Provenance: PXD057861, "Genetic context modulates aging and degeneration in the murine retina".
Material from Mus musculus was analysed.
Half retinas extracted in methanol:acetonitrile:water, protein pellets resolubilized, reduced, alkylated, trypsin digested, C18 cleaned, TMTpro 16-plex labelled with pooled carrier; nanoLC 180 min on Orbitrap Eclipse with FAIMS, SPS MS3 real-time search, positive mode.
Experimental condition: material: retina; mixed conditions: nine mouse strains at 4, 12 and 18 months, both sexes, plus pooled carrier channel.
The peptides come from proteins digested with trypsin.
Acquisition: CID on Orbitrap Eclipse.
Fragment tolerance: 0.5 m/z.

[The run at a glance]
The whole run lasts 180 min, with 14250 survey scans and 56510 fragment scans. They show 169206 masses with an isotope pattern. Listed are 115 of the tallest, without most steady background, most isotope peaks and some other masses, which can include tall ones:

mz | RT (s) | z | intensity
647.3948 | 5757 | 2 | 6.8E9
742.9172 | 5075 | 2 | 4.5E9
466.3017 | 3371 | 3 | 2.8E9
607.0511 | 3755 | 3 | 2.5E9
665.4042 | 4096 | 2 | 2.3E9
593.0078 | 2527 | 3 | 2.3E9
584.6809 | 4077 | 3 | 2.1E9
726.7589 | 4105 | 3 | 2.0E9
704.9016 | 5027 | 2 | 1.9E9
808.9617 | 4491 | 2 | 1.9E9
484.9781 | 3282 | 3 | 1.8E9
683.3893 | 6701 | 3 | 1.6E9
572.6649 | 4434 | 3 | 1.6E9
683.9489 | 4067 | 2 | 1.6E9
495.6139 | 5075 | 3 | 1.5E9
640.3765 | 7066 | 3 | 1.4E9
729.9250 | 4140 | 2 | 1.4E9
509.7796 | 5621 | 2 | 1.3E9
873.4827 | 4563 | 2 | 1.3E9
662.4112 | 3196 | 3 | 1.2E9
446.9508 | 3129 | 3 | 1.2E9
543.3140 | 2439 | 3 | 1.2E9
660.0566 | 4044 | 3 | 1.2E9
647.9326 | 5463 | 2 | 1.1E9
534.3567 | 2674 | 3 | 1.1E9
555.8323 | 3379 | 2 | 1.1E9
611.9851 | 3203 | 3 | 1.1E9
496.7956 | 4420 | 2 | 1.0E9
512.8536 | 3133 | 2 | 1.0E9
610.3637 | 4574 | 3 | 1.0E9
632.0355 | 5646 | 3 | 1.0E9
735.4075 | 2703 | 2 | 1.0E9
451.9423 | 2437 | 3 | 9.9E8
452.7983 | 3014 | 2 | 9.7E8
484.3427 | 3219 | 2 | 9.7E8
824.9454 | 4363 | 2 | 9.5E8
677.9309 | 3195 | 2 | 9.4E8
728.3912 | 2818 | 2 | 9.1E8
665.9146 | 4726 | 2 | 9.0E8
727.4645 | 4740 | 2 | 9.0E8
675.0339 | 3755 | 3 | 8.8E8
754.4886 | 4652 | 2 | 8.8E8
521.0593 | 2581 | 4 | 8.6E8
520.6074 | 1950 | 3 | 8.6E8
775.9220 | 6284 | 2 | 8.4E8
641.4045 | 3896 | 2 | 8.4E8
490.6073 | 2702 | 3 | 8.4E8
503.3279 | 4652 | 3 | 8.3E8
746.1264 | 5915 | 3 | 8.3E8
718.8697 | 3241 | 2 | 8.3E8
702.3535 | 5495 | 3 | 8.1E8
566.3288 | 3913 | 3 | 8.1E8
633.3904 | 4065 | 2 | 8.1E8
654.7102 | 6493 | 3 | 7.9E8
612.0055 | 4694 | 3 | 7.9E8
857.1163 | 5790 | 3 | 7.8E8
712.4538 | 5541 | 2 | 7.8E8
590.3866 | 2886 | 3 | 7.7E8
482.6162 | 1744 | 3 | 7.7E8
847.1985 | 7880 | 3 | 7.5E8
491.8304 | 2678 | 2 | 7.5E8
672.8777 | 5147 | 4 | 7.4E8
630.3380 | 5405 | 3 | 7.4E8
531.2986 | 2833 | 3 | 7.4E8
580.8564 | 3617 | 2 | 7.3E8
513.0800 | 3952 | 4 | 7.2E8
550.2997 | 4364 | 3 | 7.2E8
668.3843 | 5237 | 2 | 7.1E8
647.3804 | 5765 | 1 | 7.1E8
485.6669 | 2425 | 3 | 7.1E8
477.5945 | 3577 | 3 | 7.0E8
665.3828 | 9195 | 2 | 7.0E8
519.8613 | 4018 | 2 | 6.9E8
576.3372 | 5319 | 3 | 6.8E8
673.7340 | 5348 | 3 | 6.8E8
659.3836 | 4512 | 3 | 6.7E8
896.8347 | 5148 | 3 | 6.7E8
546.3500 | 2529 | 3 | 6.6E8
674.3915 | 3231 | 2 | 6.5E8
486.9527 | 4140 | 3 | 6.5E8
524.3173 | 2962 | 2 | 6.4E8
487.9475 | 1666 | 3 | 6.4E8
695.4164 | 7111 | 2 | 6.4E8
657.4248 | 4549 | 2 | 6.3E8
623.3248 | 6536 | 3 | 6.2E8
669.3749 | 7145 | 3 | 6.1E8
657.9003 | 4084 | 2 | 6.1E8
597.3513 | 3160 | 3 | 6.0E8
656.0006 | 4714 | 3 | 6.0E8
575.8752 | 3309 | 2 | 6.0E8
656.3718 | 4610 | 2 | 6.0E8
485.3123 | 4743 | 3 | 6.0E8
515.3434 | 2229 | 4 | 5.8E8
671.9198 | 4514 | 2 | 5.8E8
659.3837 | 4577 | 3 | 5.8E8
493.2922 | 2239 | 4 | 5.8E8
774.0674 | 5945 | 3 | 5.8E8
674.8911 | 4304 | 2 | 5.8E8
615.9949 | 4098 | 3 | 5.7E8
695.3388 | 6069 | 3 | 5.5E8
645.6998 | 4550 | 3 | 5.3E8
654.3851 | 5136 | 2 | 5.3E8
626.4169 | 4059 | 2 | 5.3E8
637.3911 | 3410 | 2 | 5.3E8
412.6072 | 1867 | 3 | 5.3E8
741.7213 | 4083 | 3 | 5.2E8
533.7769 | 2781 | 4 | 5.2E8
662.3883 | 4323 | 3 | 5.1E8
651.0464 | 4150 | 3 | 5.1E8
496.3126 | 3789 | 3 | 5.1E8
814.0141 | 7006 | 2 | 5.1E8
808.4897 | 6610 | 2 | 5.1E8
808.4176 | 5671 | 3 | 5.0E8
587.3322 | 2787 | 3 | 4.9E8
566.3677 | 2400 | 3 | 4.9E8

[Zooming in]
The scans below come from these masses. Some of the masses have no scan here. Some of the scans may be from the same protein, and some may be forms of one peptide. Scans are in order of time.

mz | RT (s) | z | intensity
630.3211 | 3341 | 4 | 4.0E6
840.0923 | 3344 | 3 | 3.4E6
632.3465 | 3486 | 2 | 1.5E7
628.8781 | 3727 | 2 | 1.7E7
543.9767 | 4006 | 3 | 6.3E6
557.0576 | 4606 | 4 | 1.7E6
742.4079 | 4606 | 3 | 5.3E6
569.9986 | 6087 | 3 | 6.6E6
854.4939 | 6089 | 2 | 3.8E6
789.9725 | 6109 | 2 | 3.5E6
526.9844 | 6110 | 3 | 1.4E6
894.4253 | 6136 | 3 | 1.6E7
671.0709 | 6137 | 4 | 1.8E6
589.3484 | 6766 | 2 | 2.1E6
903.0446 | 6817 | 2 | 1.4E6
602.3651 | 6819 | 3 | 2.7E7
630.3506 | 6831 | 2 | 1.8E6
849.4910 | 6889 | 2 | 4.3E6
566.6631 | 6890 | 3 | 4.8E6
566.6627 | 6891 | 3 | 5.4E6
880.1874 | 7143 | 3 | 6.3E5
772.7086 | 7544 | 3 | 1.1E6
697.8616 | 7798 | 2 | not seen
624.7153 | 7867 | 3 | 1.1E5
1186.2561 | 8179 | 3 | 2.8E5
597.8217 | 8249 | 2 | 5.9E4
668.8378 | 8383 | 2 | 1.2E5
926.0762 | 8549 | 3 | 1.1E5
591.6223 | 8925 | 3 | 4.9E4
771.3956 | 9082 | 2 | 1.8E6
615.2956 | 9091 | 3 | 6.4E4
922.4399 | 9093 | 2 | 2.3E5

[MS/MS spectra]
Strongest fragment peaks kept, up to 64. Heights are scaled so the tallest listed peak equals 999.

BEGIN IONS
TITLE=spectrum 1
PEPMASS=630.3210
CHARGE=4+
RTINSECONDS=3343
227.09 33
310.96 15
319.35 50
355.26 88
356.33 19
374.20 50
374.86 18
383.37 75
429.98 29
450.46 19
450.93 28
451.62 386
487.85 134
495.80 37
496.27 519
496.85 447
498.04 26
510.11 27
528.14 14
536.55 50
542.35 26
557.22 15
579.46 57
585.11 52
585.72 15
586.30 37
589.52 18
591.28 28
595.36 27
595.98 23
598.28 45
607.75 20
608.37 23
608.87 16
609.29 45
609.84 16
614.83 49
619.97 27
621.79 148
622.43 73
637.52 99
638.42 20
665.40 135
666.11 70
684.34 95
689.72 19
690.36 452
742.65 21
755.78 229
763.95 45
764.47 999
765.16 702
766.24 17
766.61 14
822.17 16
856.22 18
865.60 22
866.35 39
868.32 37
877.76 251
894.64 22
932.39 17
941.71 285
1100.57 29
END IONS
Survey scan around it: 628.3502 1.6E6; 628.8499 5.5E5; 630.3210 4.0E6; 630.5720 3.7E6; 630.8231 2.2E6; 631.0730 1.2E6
Annotation: 451.62 y_1; 637.52 y_2; 319.35 y_2++; 383.37 y_3++; 894.64 y_4; 496.27 y_5++; 536.55 b_2; 429.98 b_5++; 665.40 b_10++; 764.47 b_12++; 877.76 b_14++; 941.71 b_15++; 755.78 b_12-H2O++; 579.46 a_3; 638.42 y_2 13C
Top hit: (tmtpro)-AC(cam)AHNPTGTDPTPEQWK(tmtpro)
Probability correct: 0.99
Source protein: Aspartate aminotransferase, cytoplasmic (Got1, P05201)

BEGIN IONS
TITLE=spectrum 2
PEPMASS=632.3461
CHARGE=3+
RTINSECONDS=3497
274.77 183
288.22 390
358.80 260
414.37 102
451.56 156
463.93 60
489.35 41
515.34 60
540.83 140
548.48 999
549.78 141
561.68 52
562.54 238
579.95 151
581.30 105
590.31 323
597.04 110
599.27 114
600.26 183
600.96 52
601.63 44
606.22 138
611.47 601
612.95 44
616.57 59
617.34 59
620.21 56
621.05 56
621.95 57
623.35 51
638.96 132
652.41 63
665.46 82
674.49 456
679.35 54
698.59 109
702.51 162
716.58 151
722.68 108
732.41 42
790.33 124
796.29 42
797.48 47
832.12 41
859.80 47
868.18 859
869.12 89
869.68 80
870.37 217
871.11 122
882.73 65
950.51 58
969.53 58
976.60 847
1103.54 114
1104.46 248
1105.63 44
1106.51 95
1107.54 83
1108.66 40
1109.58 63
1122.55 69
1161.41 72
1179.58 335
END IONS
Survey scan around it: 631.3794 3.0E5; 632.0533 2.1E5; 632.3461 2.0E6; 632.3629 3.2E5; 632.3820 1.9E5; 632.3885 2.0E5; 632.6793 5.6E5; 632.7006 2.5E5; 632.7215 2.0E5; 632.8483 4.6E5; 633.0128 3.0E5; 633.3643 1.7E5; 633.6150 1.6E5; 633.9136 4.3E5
Annotation: 451.56 y_1; 548.48 y_2; 274.77 y_2++; 716.58 y_4; 358.80 y_4++; 562.54 b_3; 950.51 b_6; 1122.55 b_8; 1179.58 b_9; 590.31 b_9++; 638.96 b_10++; 674.49 b_11++; 698.59 y_4-H2O; 581.30 b_9-H2O++; 665.46 b_11-H2O++
Top hit: (tmtpro)-VGTEVC(cam)N(deam)GGPAPK(tmtpro)
Probability correct: 0.98
Source protein: Rod cGMP-specific 3',5'-cyclic phosphodiesterase subunit beta (Pde6b, P23440)

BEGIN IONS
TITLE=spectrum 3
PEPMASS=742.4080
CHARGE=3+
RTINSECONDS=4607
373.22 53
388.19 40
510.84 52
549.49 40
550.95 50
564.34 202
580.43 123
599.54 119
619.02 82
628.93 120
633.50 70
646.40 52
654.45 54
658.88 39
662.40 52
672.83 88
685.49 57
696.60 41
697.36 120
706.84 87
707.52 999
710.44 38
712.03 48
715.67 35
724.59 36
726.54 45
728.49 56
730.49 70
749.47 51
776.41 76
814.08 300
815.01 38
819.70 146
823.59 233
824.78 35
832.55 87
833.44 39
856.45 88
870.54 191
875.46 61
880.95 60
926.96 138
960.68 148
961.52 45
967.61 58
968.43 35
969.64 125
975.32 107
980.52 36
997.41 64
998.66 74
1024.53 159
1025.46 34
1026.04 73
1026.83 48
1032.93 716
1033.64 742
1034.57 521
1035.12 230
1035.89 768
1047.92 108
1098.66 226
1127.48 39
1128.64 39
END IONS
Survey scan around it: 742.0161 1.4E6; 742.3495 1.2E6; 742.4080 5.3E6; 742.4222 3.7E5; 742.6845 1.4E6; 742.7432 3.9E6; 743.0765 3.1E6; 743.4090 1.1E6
Annotation: 373.22 y_3; 599.54 y_5; 728.49 y_6; 856.45 y_7; 969.64 y_8; 1098.66 y_9; 823.59 y_11++; 580.43 b_2; 564.34 b_4++; 628.93 b_5++; 685.49 b_6++; 749.47 b_7++; 814.08 b_8++; 870.54 b_9++; 926.96 b_10++
Top hit: (tmtpro)-C(cam)DK(tmtpro)DEIQEILPTR
Probability correct: 0.99
Source protein: Rod cGMP-specific 3',5'-cyclic phosphodiesterase subunit beta (Pde6b, P23440)

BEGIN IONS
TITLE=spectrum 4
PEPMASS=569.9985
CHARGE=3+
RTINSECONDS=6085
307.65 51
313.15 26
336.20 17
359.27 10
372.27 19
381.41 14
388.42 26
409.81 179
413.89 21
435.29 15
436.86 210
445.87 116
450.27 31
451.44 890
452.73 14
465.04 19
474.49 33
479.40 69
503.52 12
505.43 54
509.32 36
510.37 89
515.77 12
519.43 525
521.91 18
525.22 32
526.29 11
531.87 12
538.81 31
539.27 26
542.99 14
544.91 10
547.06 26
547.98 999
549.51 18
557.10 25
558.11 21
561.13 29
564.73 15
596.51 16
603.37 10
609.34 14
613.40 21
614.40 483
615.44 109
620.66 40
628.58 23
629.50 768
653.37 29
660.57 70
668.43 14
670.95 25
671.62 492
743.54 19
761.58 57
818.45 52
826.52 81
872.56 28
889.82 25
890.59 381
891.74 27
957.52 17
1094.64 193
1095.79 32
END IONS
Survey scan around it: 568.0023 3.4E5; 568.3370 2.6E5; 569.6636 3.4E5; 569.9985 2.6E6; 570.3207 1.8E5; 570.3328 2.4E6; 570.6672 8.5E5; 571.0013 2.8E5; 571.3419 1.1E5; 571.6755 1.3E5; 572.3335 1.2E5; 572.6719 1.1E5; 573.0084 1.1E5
Annotation: 451.44 y_1; 614.40 y_2; 671.62 y_3; 818.45 y_4; 409.81 y_4++; 474.49 y_5++; 660.57 b_3; 761.58 b_4; 890.59 b_5; 445.87 b_5++; 1094.64 b_7; 547.98 b_7++; 629.50 b_8++; 872.56 b_5-H2O; 436.86 b_5-H2O++; 510.37 b_6-H2O++; 519.43 a_2 or b_6++; 615.44 y_2 13C; 891.74 b_5 13C; 1095.79 b_7 13C
Top hit: (tmtpro)-ELLTEFGYK(tmtpro)
Probability correct: 0.99
Source protein: Elongation factor Tu, mitochondrial (Tufm, Q8BFR5)

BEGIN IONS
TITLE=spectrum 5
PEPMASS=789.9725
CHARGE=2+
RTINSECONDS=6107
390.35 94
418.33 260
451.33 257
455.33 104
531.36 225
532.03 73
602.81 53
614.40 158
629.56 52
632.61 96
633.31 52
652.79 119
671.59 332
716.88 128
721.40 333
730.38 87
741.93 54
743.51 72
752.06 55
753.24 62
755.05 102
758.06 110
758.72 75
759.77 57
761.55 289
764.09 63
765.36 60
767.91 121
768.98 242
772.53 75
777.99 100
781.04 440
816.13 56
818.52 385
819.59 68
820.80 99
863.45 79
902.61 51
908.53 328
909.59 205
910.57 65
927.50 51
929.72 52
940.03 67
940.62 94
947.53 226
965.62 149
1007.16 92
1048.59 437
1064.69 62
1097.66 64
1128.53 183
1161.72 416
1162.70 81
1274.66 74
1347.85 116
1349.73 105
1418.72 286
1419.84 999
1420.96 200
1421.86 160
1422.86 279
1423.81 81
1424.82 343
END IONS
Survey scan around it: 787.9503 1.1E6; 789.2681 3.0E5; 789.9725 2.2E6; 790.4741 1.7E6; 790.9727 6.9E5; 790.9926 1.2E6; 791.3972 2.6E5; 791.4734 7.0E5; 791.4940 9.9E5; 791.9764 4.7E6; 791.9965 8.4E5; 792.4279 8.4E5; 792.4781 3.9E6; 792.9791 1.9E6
Against scan 4, this peptide measures about 129.04 Da lighter. Recurring here: that scan's y_1, y_3 and y_4. Shifted by that mass: that scan's b_3 to 531.36 (b_2 here), b_4 to 632.61 (b_3 here), b_5 to 761.55 (b_4 here), b_7 to 965.62 (b_6 here).
Annotation: 451.33 y_1; 671.59 y_3; 818.52 y_4; 947.53 y_5; 1048.59 y_6; 1161.72 y_7; 418.33 b_1; 531.36 b_2; 632.61 b_3; 761.55 b_4; 908.53 b_5; 965.62 b_6; 1128.53 b_7; 743.51 b_4-H2O; 390.35 a_1; 614.40 y_2 or b_3-H2O; 781.04 precursor-H2O++; 819.59 y_4 13C; 909.59 b_5 13C; 1162.70 y_7 13C
Top hit: (tmtpro)-LLTEFGYK(tmtpro)
Probability correct: 0.99
Source protein: Elongation factor Tu, mitochondrial (Tufm, Q8BFR5)

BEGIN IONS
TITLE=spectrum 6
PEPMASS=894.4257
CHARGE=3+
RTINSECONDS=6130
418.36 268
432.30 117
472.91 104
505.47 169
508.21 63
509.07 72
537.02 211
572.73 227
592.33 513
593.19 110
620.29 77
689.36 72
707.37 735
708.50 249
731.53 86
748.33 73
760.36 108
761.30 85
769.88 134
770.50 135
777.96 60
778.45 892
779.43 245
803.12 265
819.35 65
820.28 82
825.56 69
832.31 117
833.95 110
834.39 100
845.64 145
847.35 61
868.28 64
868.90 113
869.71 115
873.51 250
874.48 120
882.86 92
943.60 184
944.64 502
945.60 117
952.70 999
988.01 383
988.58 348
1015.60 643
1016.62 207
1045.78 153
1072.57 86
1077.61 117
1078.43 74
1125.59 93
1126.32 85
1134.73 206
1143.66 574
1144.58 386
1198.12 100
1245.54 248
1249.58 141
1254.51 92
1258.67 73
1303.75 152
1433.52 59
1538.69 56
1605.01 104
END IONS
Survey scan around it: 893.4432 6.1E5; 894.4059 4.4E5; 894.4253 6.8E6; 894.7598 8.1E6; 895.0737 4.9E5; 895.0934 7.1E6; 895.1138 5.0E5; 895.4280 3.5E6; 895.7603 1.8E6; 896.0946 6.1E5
Annotation: 432.30 y_4; 592.33 y_5; 707.37 y_6; 778.45 y_7; 1077.61 y_9; 1134.73 y_10; 1249.58 y_11; 1538.69 y_13; 769.88 y_13++; 833.95 y_15++; 869.71 y_16++; 418.36 b_1; 505.47 b_2; 731.53 b_4; 845.64 b_5; 944.64 b_6; 1015.60 b_7; 1072.57 b_8; 537.02 b_8++; 1143.66 b_9; 1303.75 b_10; 803.12 b_13++; 952.70 b_15++; 988.01 b_16++; 1045.78 b_17++; 1125.59 b_18++; 1254.51 b_21++; 689.36 y_6-H2O; 873.51 y_8-H2O; 943.60 b_15-H2O++; 593.19 y_5 13C; 708.50 y_6 13C; 779.43 y_7 13C; 945.60 b_6 13C; 1016.62 b_7 13C; 1078.43 y_9 13C; 1144.58 b_9 13C
Top hit: (tmtpro)-LSPENVAGAC(cam)EDGWLADC(cam)GSLR
Probability correct: 0.99
Source protein: Rod cGMP-specific 3',5'-cyclic phosphodiesterase subunit beta (Pde6b, P23440)

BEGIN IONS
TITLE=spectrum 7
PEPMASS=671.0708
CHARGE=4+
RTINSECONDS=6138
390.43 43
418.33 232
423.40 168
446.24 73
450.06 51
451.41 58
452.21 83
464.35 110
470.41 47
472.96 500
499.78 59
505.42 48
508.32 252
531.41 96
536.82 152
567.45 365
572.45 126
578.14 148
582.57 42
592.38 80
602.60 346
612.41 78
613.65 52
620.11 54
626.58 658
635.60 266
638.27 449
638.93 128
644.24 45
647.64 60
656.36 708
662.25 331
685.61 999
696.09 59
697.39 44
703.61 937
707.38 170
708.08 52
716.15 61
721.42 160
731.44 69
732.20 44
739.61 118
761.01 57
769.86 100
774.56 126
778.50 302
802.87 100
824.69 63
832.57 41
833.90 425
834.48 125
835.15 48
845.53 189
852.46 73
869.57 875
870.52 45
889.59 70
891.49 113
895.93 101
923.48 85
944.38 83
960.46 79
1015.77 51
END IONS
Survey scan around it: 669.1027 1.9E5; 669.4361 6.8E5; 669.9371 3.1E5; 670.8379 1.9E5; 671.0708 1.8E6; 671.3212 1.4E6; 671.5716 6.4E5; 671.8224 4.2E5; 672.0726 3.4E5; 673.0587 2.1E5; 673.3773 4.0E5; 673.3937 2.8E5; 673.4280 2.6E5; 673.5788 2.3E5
The same neutral mass as scan 6, at another charge and at about the same time. The peaks in common include that scan's b_7, b_13++, y_5, y_6, y_7, y_13++, y_15++ and y_16++.
Annotation: 592.38 y_5; 707.38 y_6; 778.50 y_7; 891.49 y_8; 446.24 y_8++; 769.86 y_13++; 833.90 y_15++; 869.57 y_16++; 418.33 b_1; 505.42 b_2; 731.44 b_4; 845.53 b_5; 423.40 b_5++; 1015.77 b_7; 774.56 b_12++; 802.87 b_13++; 895.93 b_14++; 390.43 a_1
Top hit: (tmtpro)-LSPENVAGAC(cam)EDGWLADC(cam)GSLR
Probability correct: 0.99
Source protein: Rod cGMP-specific 3',5'-cyclic phosphodiesterase subunit beta (Pde6b, P23440)

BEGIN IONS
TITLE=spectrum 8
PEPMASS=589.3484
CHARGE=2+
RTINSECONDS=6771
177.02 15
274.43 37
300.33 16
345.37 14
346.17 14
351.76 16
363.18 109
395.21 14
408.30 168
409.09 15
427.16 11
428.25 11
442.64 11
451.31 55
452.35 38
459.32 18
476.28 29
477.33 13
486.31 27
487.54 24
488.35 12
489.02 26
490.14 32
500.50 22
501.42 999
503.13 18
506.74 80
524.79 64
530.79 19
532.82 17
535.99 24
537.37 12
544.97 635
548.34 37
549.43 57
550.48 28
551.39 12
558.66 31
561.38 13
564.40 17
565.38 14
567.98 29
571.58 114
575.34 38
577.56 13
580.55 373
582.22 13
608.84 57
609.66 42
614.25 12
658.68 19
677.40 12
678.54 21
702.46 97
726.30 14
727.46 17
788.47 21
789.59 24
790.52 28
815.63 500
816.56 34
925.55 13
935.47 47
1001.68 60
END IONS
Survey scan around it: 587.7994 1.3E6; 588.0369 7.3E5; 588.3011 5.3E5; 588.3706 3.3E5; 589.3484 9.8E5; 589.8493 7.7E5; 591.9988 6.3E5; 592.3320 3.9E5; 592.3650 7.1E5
Annotation: 363.18 y_3; 476.28 y_4; 702.46 b_4; 815.63 b_5; 1001.68 b_6; 571.58 b_3-H2O; 580.55 precursor-H2O++
Top hit: (tmtpro)-GQVLLWSA
Probability correct: 0.99
Source protein: Rod cGMP-specific 3',5'-cyclic phosphodiesterase subunit beta (Pde6b, P23440)

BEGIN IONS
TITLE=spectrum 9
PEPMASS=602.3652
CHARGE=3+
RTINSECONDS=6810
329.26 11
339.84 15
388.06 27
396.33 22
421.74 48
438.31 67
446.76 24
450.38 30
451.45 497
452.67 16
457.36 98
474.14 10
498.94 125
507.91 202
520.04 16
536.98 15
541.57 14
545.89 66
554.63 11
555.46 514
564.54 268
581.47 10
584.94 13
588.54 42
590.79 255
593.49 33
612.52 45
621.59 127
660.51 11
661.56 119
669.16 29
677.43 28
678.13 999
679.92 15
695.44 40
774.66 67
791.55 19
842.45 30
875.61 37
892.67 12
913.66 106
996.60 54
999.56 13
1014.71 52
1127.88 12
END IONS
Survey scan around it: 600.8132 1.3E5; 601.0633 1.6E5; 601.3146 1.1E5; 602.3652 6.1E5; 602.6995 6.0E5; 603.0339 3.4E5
Annotation: 451.45 y_1; 564.54 y_2; 396.33 y_4++; 892.67 y_5; 446.76 y_5++; 581.47 b_2; 695.44 b_3; 842.45 b_4; 913.66 b_5; 457.36 b_5++; 1014.71 b_6; 507.91 b_6++; 621.59 b_8++; 678.13 b_9++; 661.56 y_3-NH3; 774.66 y_4-NH3; 677.43 b_3-H2O; 996.60 b_6-H2O; 498.94 b_6-H2O++; 612.52 b_8-H2O++; 669.16 b_9-H2O++; 555.46 b_7-H2O++ or y_7++
Top hit: (tmtpro)-YLNFATLNLK(tmtpro)
Probability correct: 0.99
Source protein: Rod cGMP-specific 3',5'-cyclic phosphodiesterase subunit beta (Pde6b, P23440)

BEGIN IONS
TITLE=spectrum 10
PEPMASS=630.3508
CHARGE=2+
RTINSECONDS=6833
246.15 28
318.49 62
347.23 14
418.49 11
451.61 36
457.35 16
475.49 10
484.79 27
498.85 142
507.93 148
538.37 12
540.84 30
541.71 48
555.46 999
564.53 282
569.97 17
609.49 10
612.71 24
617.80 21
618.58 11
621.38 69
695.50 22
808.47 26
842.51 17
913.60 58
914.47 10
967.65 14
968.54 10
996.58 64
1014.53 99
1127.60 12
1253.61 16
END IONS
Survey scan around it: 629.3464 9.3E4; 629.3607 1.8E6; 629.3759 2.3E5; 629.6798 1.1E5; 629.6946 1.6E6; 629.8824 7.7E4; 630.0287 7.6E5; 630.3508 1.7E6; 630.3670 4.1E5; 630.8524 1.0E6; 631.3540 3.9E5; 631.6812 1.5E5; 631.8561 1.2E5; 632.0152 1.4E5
Against scan 9, the neutral mass is about 545.39 Da lighter. The peaks in common include that scan's b_3, b_4, b_5 and b_6. Shifted by that mass: scan 9's y_5 to 347.23 (y_3 here).
Annotation: 246.15 y_2; 347.23 y_3; 695.50 b_3; 842.51 b_4; 913.60 b_5; 1014.53 b_6; 996.58 b_6-H2O; 564.53 b_2-NH3 or b_7++; 621.38 precursor-H2O++; 914.47 b_5 13C
Top hit: (tmtpro)-YLNFATLN
Probability correct: 0.90
Source protein: Rod cGMP-specific 3',5'-cyclic phosphodiesterase subunit beta (Pde6b, P23440)

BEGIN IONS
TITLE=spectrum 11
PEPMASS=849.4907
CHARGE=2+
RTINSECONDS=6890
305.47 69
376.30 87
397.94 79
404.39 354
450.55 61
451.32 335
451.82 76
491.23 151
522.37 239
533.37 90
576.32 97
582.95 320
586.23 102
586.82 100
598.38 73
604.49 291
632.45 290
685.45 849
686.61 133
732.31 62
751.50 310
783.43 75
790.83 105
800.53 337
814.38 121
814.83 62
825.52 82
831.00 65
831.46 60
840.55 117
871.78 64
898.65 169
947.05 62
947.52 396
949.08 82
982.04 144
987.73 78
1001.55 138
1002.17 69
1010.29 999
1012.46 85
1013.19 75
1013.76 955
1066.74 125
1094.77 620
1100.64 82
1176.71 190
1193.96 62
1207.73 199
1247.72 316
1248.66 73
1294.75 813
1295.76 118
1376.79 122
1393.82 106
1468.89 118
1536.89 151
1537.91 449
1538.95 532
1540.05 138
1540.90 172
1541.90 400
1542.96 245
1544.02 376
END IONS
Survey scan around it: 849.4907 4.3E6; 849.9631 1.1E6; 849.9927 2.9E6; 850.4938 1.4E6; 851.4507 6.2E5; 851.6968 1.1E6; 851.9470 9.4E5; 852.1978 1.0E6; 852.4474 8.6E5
Annotation: 451.32 y_1; 522.37 y_2; 685.45 y_3; 800.53 y_4; 947.52 y_5; 1094.77 y_6; 1207.73 y_7; 1294.75 y_8; 404.39 b_1; 491.23 b_2; 604.49 b_3; 751.50 b_4; 898.65 b_5; 1013.76 b_6; 1176.71 b_7; 1247.72 b_8; 783.43 y_4-NH3; 376.30 a_1; 576.32 a_3; 840.55 precursor-H2O++; 686.61 y_3 13C; 1248.66 b_8 13C; 1295.76 y_8 13C
Top hit: (tmtpro)-VSIFFDYAK(tmtpro)
Probability correct: 0.99
Source protein: V-type proton ATPase subunit H (Atp6v1h, Q8BVE3)

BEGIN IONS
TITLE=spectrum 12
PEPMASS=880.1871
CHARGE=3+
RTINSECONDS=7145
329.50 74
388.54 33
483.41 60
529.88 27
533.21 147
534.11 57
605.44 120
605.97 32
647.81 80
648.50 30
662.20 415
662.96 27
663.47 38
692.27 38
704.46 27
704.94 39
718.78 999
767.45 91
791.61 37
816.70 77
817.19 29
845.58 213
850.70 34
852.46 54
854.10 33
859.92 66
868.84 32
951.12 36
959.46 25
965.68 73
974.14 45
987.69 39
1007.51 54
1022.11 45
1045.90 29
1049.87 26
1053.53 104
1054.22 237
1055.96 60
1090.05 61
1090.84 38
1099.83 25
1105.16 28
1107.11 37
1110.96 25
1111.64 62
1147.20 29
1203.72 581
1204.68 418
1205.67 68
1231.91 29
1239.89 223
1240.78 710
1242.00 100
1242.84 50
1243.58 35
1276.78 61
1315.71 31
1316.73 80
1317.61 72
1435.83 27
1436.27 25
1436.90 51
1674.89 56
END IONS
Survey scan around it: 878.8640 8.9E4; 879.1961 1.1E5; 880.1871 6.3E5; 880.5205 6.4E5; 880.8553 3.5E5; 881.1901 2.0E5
Annotation: 692.27 y_6; 791.61 y_7; 1007.51 y_9; 1203.72 y_11; 1316.73 y_12; 1053.53 y_16++; 533.21 b_2; 965.68 b_3; 483.41 b_3++; 605.44 b_5++; 662.20 b_6++; 1435.83 b_7; 718.78 b_7++; 767.45 b_8++; 816.70 b_9++; 974.14 b_12++; 534.11 b_2 13C; 1204.68 y_11 13C; 1317.61 y_12 13C
Top hit: (tmtpro)-LDK(tmtpro)PFLLPVESVYSIPGR
Probability correct: 0.99
Source protein: Elongation factor Tu, mitochondrial (Tufm, Q8BFR5)

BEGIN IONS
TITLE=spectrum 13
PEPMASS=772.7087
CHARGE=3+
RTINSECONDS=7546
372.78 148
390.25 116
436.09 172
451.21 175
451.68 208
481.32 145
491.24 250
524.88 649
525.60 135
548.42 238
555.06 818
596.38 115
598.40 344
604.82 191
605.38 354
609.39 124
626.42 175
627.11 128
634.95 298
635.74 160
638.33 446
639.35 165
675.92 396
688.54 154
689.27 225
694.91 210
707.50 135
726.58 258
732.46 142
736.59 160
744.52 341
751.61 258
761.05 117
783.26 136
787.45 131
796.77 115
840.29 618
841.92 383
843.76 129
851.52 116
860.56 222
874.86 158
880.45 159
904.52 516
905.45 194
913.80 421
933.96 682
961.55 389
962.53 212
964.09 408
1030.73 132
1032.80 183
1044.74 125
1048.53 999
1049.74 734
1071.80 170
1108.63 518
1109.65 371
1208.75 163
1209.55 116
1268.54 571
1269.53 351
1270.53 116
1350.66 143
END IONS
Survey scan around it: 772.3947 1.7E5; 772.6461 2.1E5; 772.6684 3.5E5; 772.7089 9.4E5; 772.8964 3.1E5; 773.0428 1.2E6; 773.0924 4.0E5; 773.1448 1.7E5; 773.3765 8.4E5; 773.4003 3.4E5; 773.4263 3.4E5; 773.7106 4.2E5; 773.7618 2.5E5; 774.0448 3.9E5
Annotation: 390.25 y_3; 491.24 y_4; 638.33 y_5; 751.61 y_6; 880.45 y_7; 1048.53 y_9; 524.88 y_9++; 1208.75 y_10; 604.82 y_10++; 843.76 y_14++; 744.52 b_3; 904.52 b_4; 961.55 b_5; 1108.63 b_6; 1268.54 b_7; 840.29 b_11++; 913.80 b_12++; 964.09 b_13++; 1071.80 b_15++; 639.35 y_5 13C; 905.45 b_4 13C; 962.53 b_5 13C; 1109.65 b_6 13C; 1269.53 b_7 13C
Top hit: (tmtpro)-YYLC(cam)GFC(cam)PAELFTNTR
Probability correct: 0.99
Source protein: Luc7-like protein 3 (Luc7l3, Q5SUF2)

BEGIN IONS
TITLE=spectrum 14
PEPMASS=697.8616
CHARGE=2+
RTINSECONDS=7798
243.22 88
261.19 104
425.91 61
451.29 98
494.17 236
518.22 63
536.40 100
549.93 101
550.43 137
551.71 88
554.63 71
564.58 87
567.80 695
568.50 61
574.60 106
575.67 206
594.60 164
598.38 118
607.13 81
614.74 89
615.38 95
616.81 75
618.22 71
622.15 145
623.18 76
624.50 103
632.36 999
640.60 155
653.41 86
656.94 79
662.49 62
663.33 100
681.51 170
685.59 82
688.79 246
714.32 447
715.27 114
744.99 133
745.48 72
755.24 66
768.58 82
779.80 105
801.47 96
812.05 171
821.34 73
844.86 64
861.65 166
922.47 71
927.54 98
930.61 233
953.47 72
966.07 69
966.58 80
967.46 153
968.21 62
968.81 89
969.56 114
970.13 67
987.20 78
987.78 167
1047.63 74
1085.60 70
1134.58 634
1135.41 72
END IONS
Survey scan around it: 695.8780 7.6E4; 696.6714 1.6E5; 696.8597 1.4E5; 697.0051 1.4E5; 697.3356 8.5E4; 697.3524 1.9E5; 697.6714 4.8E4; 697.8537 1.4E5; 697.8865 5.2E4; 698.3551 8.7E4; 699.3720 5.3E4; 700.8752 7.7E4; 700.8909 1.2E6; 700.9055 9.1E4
Annotation: 261.19 y_2; 594.60 y_5; 681.51 y_6; 927.54 y_8; 615.38 b_2; 714.32 b_3; 801.47 b_4; 930.61 b_5; 987.78 b_6; 1134.58 b_7; 243.22 y_2-H2O; 663.33 y_6-H2O; 969.56 b_6-H2O; 688.79 precursor-H2O++; 715.27 b_3 13C; 1135.41 b_7 13C
Top hit: (tmtpro)-YFVSEGFEL
Probability correct: 0.99
Source protein: Aspartate aminotransferase, cytoplasmic (Got1, P05201)

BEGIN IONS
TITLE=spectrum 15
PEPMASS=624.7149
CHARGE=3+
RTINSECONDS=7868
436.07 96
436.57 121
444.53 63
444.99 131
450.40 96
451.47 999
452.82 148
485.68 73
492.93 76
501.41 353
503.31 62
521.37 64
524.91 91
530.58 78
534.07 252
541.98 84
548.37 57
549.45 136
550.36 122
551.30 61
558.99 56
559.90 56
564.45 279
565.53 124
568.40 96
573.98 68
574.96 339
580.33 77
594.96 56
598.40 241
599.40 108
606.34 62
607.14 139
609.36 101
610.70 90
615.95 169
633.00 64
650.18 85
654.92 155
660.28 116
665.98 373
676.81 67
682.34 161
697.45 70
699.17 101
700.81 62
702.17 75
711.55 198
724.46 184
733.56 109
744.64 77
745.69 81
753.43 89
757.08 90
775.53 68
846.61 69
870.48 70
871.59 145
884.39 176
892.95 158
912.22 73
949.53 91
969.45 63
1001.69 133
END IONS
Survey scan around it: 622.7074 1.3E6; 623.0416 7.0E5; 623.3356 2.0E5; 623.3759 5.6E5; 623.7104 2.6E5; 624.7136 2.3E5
Annotation: 451.47 y_1; 564.45 y_2; 724.46 y_3; 871.59 y_4; 549.45 y_6++; 775.53 b_4; 444.99 b_5++; 1001.69 b_6; 501.41 b_6++; 574.96 b_7++; 654.92 b_8++; 711.55 b_9++; 565.53 y_2 13C
Top hit: (tmtpro)-LPPYLIFC(cam)IK(tmtpro)
Probability correct: 0.99
Source protein: Ubiquitin carboxyl-terminal hydrolase 39 (Usp39, Q3TIX9)

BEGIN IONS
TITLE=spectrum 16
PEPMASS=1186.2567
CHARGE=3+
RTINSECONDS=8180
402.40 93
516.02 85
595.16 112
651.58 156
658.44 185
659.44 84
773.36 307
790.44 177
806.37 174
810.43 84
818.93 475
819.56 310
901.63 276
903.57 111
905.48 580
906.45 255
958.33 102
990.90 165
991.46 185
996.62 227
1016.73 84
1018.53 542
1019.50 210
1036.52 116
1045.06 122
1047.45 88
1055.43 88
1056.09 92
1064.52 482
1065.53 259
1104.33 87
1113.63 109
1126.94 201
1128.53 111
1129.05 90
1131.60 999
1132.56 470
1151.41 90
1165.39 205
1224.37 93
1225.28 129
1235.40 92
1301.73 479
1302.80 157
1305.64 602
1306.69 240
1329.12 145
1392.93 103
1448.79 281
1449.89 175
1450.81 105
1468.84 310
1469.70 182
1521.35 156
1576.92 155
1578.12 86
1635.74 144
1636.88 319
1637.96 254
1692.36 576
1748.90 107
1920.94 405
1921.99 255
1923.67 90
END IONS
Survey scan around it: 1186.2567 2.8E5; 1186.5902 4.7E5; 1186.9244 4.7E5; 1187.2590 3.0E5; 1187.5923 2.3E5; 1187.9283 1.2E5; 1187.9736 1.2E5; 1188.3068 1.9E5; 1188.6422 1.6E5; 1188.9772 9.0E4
Annotation: 658.44 y_6; 773.36 y_7; 1064.52 y_9; 1305.64 y_11; 1468.84 y_12; 1636.88 y_14; 818.93 y_14++; 990.90 y_18++; 1055.43 y_19++; 1128.53 y_20++; 806.37 b_5; 905.48 b_6; 1018.53 b_7; 1131.60 b_8; 1301.73 b_10; 651.58 b_10++; 1448.79 b_11; 1576.92 b_12; 1748.90 b_14; 903.57 b_15++; 1920.94 b_16; 1045.06 b_18++; 1126.94 b_19++; 1329.12 b_22++; 1392.93 b_23++; 1521.35 b_26++; 1635.74 b_28++; 1047.45 y_9-NH3; 1113.63 b_8-H2O; 659.44 y_6 13C; 906.45 b_6 13C; 1019.50 b_7 13C; 1065.53 y_9 13C; 1132.56 b_8 13C; 1302.80 b_10 13C; 1306.69 y_11 13C; 1449.89 b_11 13C; 1469.70 y_12 13C; 1637.96 y_14 13C; 1921.99 b_16 13C
Top hit: (tmtpro)-DGDDVVIIGLFQGDGDPAYLQYQDAANNLR
Probability correct: 0.99
Source protein: Protein disulfide-isomerase A4 (Pdia4, P08003)

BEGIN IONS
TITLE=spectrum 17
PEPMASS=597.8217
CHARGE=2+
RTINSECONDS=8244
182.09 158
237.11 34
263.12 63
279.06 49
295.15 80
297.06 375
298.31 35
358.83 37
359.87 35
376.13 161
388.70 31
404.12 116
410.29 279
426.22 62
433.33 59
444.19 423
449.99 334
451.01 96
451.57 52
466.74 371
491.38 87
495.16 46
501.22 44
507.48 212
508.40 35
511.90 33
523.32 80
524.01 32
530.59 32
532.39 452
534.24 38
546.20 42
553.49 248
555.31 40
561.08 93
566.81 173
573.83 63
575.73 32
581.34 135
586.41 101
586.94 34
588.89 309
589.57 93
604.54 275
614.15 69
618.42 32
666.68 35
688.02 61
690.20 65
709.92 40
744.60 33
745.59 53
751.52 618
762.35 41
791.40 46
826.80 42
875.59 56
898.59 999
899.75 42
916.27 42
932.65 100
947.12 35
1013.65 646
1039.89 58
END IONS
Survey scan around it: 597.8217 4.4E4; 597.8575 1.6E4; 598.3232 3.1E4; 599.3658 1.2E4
Relative to scan 11, the neutral mass is about 503.34 Da lighter. Shared peaks include scan 11's b_2, b_3, b_4, b_5 and b_6. Moved by the same mass: scan 11's y_3 to 182.09 (y_1 here), y_4 to 297.06 (y_2 here), y_5 to 444.19 (y_3 here), y_8 to 791.40 (y_6 here).
Annotation: 182.09 y_1; 297.06 y_2; 444.19 y_3; 791.40 y_6; 491.38 b_2; 604.54 b_3; 751.52 b_4; 898.59 b_5; 1013.65 b_6; 279.06 y_2-H2O; 426.22 y_3-H2O; 586.41 b_3-H2O; 588.89 precursor-H2O++; 899.75 b_5 13C
Top hit: (tmtpro)-VSIFFDY
Probability correct: 0.99
Source protein: V-type proton ATPase subunit H (Atp6v1h, Q8BVE3)

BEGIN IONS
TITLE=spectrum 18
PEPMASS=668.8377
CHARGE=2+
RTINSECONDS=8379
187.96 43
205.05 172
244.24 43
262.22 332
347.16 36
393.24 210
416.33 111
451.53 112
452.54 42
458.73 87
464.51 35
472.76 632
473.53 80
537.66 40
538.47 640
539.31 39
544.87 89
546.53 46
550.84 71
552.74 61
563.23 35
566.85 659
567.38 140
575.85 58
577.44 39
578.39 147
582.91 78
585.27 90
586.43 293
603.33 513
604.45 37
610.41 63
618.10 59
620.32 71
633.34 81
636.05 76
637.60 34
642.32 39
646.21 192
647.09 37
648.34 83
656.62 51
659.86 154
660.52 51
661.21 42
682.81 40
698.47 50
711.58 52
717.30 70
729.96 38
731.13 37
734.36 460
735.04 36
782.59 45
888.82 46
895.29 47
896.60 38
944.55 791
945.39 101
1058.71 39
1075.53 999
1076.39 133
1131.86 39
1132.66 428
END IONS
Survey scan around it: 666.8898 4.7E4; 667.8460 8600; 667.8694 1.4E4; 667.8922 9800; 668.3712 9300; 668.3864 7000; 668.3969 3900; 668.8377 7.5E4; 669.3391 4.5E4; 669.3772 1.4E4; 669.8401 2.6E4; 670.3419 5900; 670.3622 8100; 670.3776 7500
Annotation: 205.05 y_1; 262.22 y_2; 393.24 y_3; 603.33 y_5; 620.32 b_2; 734.36 b_3; 944.55 b_5; 1075.53 b_6; 1132.66 b_7; 244.24 y_2-H2O; 585.27 y_5-H2O; 659.86 precursor-H2O++; 604.45 y_5 13C; 945.39 b_5 13C; 1076.39 b_6 13C
Top hit: (tmtpro)-WENPLMGW
Probability correct: 0.99
Source protein: NADH dehydrogenase [ubiquinone] iron-sulfur protein 4, mitochondrial (Ndufs4, Q9CXZ1)

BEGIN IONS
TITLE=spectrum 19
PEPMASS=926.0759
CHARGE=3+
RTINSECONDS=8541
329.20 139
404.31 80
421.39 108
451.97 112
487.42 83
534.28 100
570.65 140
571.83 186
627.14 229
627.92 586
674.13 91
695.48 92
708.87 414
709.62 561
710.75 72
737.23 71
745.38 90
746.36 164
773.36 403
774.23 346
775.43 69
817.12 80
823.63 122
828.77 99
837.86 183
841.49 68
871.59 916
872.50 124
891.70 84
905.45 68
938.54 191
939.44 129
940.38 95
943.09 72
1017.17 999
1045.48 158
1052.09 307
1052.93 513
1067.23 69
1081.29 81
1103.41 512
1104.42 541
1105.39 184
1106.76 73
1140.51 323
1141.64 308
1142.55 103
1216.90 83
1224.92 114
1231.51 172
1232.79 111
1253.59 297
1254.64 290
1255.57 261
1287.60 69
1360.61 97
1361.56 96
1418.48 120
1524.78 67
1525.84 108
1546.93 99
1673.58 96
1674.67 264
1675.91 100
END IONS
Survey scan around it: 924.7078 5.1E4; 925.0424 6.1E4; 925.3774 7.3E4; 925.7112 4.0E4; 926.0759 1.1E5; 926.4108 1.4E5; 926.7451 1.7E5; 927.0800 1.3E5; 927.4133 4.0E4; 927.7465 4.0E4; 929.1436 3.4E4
Annotation: 329.20 y_2; 674.13 y_5; 745.38 y_6; 1103.41 y_9; 1231.51 y_10; 1360.61 y_11; 404.31 b_1; 823.63 b_5; 1140.51 b_7; 1253.59 b_8; 708.87 b_9++; 773.36 b_10++; 1673.58 b_11; 837.86 b_11++; 943.09 b_13++; 1052.09 b_15++; 1224.92 b_18++; 1254.64 b_8 13C; 1361.56 y_11 13C
Top hit: (tmtpro)-VDSGC(cam)WMLYEQPNFAGC(cam)QYF
Probability correct: 0.90
Source protein: Gamma-crystallin F (Crygf, Q9CXV3) (or a close relative)

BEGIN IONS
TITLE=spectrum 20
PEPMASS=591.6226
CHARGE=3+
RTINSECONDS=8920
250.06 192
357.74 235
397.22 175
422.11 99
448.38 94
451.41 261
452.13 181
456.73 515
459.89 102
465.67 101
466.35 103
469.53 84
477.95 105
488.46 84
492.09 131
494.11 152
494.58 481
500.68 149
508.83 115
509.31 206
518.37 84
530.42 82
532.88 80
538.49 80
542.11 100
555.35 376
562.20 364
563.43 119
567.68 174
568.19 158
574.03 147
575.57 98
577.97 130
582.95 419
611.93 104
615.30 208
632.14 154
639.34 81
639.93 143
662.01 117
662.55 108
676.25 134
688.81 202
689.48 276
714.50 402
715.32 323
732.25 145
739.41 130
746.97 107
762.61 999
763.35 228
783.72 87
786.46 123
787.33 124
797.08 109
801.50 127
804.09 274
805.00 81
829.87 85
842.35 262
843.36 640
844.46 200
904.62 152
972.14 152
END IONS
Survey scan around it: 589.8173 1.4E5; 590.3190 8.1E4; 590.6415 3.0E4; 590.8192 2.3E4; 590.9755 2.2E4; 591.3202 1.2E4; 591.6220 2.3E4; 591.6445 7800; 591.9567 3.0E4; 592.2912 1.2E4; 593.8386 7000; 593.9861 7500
Relative to scan 14, the neutral mass is about 378.14 Da heavier. Recurring here: scan 14's b_2, b_3 and b_4. Moved by the same mass: scan 14's y_2 to 639.34 (y_5 here).
Annotation: 250.06 y_2; 397.22 y_3; 639.34 y_5; 843.36 y_7; 615.30 b_2; 714.50 b_3; 801.50 b_4; 494.58 b_6++; 688.81 b_9++; 762.61 b_10++; 842.35 b_11++; 844.46 y_7 13C
Top hit: (tmtpro)-YFVSEGFELFC(cam)A
Probability correct: 0.90
Source protein: Aspartate aminotransferase, cytoplasmic (Got1, P05201)

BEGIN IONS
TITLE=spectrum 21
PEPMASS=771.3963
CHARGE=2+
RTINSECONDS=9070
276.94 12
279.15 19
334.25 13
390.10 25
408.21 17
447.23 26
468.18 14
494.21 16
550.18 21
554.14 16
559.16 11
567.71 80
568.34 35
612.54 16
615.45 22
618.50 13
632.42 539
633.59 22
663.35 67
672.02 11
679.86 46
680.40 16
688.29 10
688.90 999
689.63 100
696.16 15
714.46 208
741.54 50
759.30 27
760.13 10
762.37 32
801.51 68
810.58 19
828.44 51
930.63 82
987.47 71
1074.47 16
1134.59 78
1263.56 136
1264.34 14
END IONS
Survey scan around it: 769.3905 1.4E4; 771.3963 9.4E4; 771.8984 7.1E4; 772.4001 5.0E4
Compared with scan 14, the neutral mass is about 147.07 Da heavier. The peaks in common include that scan's b_2, b_3, b_4, b_5, b_6 and b_7. Shifted by that mass: scan 14's y_5 to 741.54 (y_6 here), y_6 to 828.44 (y_7 here).
Annotation: 741.54 y_6; 828.44 y_7; 615.45 b_2; 714.46 b_3; 801.51 b_4; 930.63 b_5; 987.47 b_6; 1134.59 b_7; 1263.56 b_8; 390.10 y_3-H2O; 762.37 precursor-H2O++
Top hit: (tmtpro)-YFVSEGFELF
Probability correct: 0.99
Source protein: Aspartate aminotransferase, cytoplasmic (Got1, P05201)

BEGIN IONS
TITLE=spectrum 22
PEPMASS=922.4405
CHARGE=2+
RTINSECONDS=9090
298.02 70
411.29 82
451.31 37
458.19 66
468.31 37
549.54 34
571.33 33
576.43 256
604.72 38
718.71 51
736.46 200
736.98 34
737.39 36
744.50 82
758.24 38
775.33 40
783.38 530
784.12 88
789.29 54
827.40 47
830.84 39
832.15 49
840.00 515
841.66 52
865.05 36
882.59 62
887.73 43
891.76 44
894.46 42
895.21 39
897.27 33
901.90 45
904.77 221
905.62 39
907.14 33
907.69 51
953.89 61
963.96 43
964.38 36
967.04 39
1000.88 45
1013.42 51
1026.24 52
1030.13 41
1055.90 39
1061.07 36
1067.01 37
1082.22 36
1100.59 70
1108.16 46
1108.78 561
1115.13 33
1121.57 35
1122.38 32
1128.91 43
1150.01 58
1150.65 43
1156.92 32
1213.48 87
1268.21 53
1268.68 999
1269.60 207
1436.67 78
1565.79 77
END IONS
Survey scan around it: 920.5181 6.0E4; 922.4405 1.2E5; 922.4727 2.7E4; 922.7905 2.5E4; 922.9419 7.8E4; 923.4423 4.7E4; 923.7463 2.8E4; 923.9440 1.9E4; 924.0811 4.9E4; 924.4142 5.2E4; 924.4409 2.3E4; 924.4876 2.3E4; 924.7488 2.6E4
Compared with scan 13, this peptide measures about 472.24 Da lighter. The peaks in common include scan 13's b_3, b_4, b_6 and b_7. Moved by the same mass: scan 13's y_9 to 576.43 (y_5 here), y_10 to 736.46 (y_6 here).
Annotation: 576.43 y_5; 736.46 y_6; 1100.59 y_9; 1213.48 y_10; 468.31 b_1; 744.50 b_3; 904.77 b_4; 1108.78 b_6; 1268.68 b_7; 1436.67 b_9; 1565.79 b_10; 905.62 b_4 13C; 1269.60 b_7 13C
Top hit: (tmtpro)-YYLC(cam)GFC(cam)PAELF
Probability correct: 0.99
Source protein: Luc7-like protein 3 (Luc7l3, Q5SUF2)

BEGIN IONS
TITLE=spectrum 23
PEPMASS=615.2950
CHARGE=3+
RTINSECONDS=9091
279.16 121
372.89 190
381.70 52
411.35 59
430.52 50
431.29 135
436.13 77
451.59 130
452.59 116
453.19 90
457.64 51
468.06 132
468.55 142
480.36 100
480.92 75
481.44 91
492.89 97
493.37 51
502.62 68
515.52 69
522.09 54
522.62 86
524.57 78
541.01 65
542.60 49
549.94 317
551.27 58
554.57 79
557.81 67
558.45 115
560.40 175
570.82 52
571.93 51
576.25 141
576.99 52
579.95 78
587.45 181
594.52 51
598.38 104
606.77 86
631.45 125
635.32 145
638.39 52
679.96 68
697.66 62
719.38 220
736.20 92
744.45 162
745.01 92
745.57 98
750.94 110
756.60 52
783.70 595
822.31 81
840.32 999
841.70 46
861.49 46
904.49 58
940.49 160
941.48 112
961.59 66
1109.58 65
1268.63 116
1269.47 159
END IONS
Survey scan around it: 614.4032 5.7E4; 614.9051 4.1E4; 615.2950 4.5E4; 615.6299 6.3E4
Same neutral mass as scan 22, at another charge and at about the same time. Recurring here: scan 22's b_1, b_3, b_4, b_7, y_5 and y_6.
Annotation: 279.16 y_2; 576.25 y_5; 736.20 y_6; 940.49 y_8; 468.55 b_1; 631.45 b_2; 744.45 b_3; 372.89 b_3++; 904.49 b_4; 961.59 b_5; 1268.63 b_7; 783.70 b_10++; 840.32 b_11++; 941.48 y_8 13C
Top hit: (tmtpro)-YYLC(cam)GFC(cam)PAELF
Probability correct: 0.90
Source protein: Luc7-like protein 3 (Luc7l3, Q5SUF2)

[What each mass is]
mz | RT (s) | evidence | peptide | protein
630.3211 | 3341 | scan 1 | (tmtpro)-AC(cam)AHNPTGTDPTPEQWK(tmtpro) | Got1
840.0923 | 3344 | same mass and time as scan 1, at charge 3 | (tmtpro)-AC(cam)AHNPTGTDPTPEQWK(tmtpro) | Got1
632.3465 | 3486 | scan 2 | (tmtpro)-VGTEVC(cam)N(deam)GGPAPK(tmtpro) | Pde6b
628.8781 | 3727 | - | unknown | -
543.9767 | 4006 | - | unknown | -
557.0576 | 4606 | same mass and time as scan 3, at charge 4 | (tmtpro)-C(cam)DK(tmtpro)DEIQEILPTR | Pde6b
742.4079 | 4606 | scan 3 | (tmtpro)-C(cam)DK(tmtpro)DEIQEILPTR | Pde6b
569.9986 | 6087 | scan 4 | (tmtpro)-ELLTEFGYK(tmtpro) | Tufm
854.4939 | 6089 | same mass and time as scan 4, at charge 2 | (tmtpro)-ELLTEFGYK(tmtpro) | Tufm
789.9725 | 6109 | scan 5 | (tmtpro)-LLTEFGYK(tmtpro) | Tufm
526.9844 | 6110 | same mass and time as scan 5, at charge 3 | (tmtpro)-LLTEFGYK(tmtpro) | Tufm
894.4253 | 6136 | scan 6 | (tmtpro)-LSPENVAGAC(cam)EDGWLADC(cam)GSLR | Pde6b
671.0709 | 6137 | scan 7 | (tmtpro)-LSPENVAGAC(cam)EDGWLADC(cam)GSLR | Pde6b
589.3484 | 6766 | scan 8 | (tmtpro)-GQVLLWSA | Pde6b
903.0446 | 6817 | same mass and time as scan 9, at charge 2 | (tmtpro)-YLNFATLNLK(tmtpro) | Pde6b
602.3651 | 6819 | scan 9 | (tmtpro)-YLNFATLNLK(tmtpro) | Pde6b
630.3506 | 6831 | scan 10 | (tmtpro)-YLNFATLN | Pde6b
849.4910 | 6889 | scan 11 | (tmtpro)-VSIFFDYAK(tmtpro) | Atp6v1h
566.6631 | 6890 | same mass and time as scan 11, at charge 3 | (tmtpro)-VSIFFDYAK(tmtpro) | Atp6v1h
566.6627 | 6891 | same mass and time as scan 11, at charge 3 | (tmtpro)-VSIFFDYAK(tmtpro) | Atp6v1h
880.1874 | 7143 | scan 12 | (tmtpro)-LDK(tmtpro)PFLLPVESVYSIPGR | Tufm
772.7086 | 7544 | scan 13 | (tmtpro)-YYLC(cam)GFC(cam)PAELFTNTR | Luc7l3
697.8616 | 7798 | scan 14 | (tmtpro)-YFVSEGFEL | Got1
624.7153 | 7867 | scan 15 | (tmtpro)-LPPYLIFC(cam)IK(tmtpro) | Usp39
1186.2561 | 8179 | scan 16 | (tmtpro)-DGDDVVIIGLFQGDGDPAYLQYQDAANNLR | Pdia4
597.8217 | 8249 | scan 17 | (tmtpro)-VSIFFDY | Atp6v1h
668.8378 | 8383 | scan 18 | (tmtpro)-WENPLMGW | Ndufs4
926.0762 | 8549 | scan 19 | (tmtpro)-VDSGC(cam)WMLYEQPNFAGC(cam)QYF | Crygf (or a close relative)
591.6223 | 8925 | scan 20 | (tmtpro)-YFVSEGFELFC(cam)A | Got1
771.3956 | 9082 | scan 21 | (tmtpro)-YFVSEGFELF | Got1
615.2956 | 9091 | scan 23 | (tmtpro)-YYLC(cam)GFC(cam)PAELF | Luc7l3
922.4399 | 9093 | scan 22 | (tmtpro)-YYLC(cam)GFC(cam)PAELF | Luc7l3

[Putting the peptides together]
- Scans 1, 14, 20 and 21: 4 peptides of Aspartate aminotransferase, cytoplasmic (Got1, P05201). These scans cover residues 191-207 and 243-254 of its 413 residues.
- Scans 2, 3, 6, 7, 8, 9 and 10: 6 peptides of Rod cGMP-specific 3',5'-cyclic phosphodiesterase subunit beta (Pde6b, P23440). These scans cover residues 27-48, 212-221, 236-243, 458-470 and 837-849 of its 856 residues.
- Scans 4, 5 and 12: 3 peptides of Elongation factor Tu, mitochondrial (Tufm, Q8BFR5). These scans cover residues 201-209 and 254-271 of its 452 residues.
- Scans 11 and 17: 2 peptides of V-type proton ATPase subunit H (Atp6v1h, Q8BVE3). These scans cover residues 108-116 of its 483 residues.
- Scans 13, 22 and 23: 2 peptides of Luc7-like protein 3 (Luc7l3, Q5SUF2). These scans cover residues 37-52 of its 432 residues.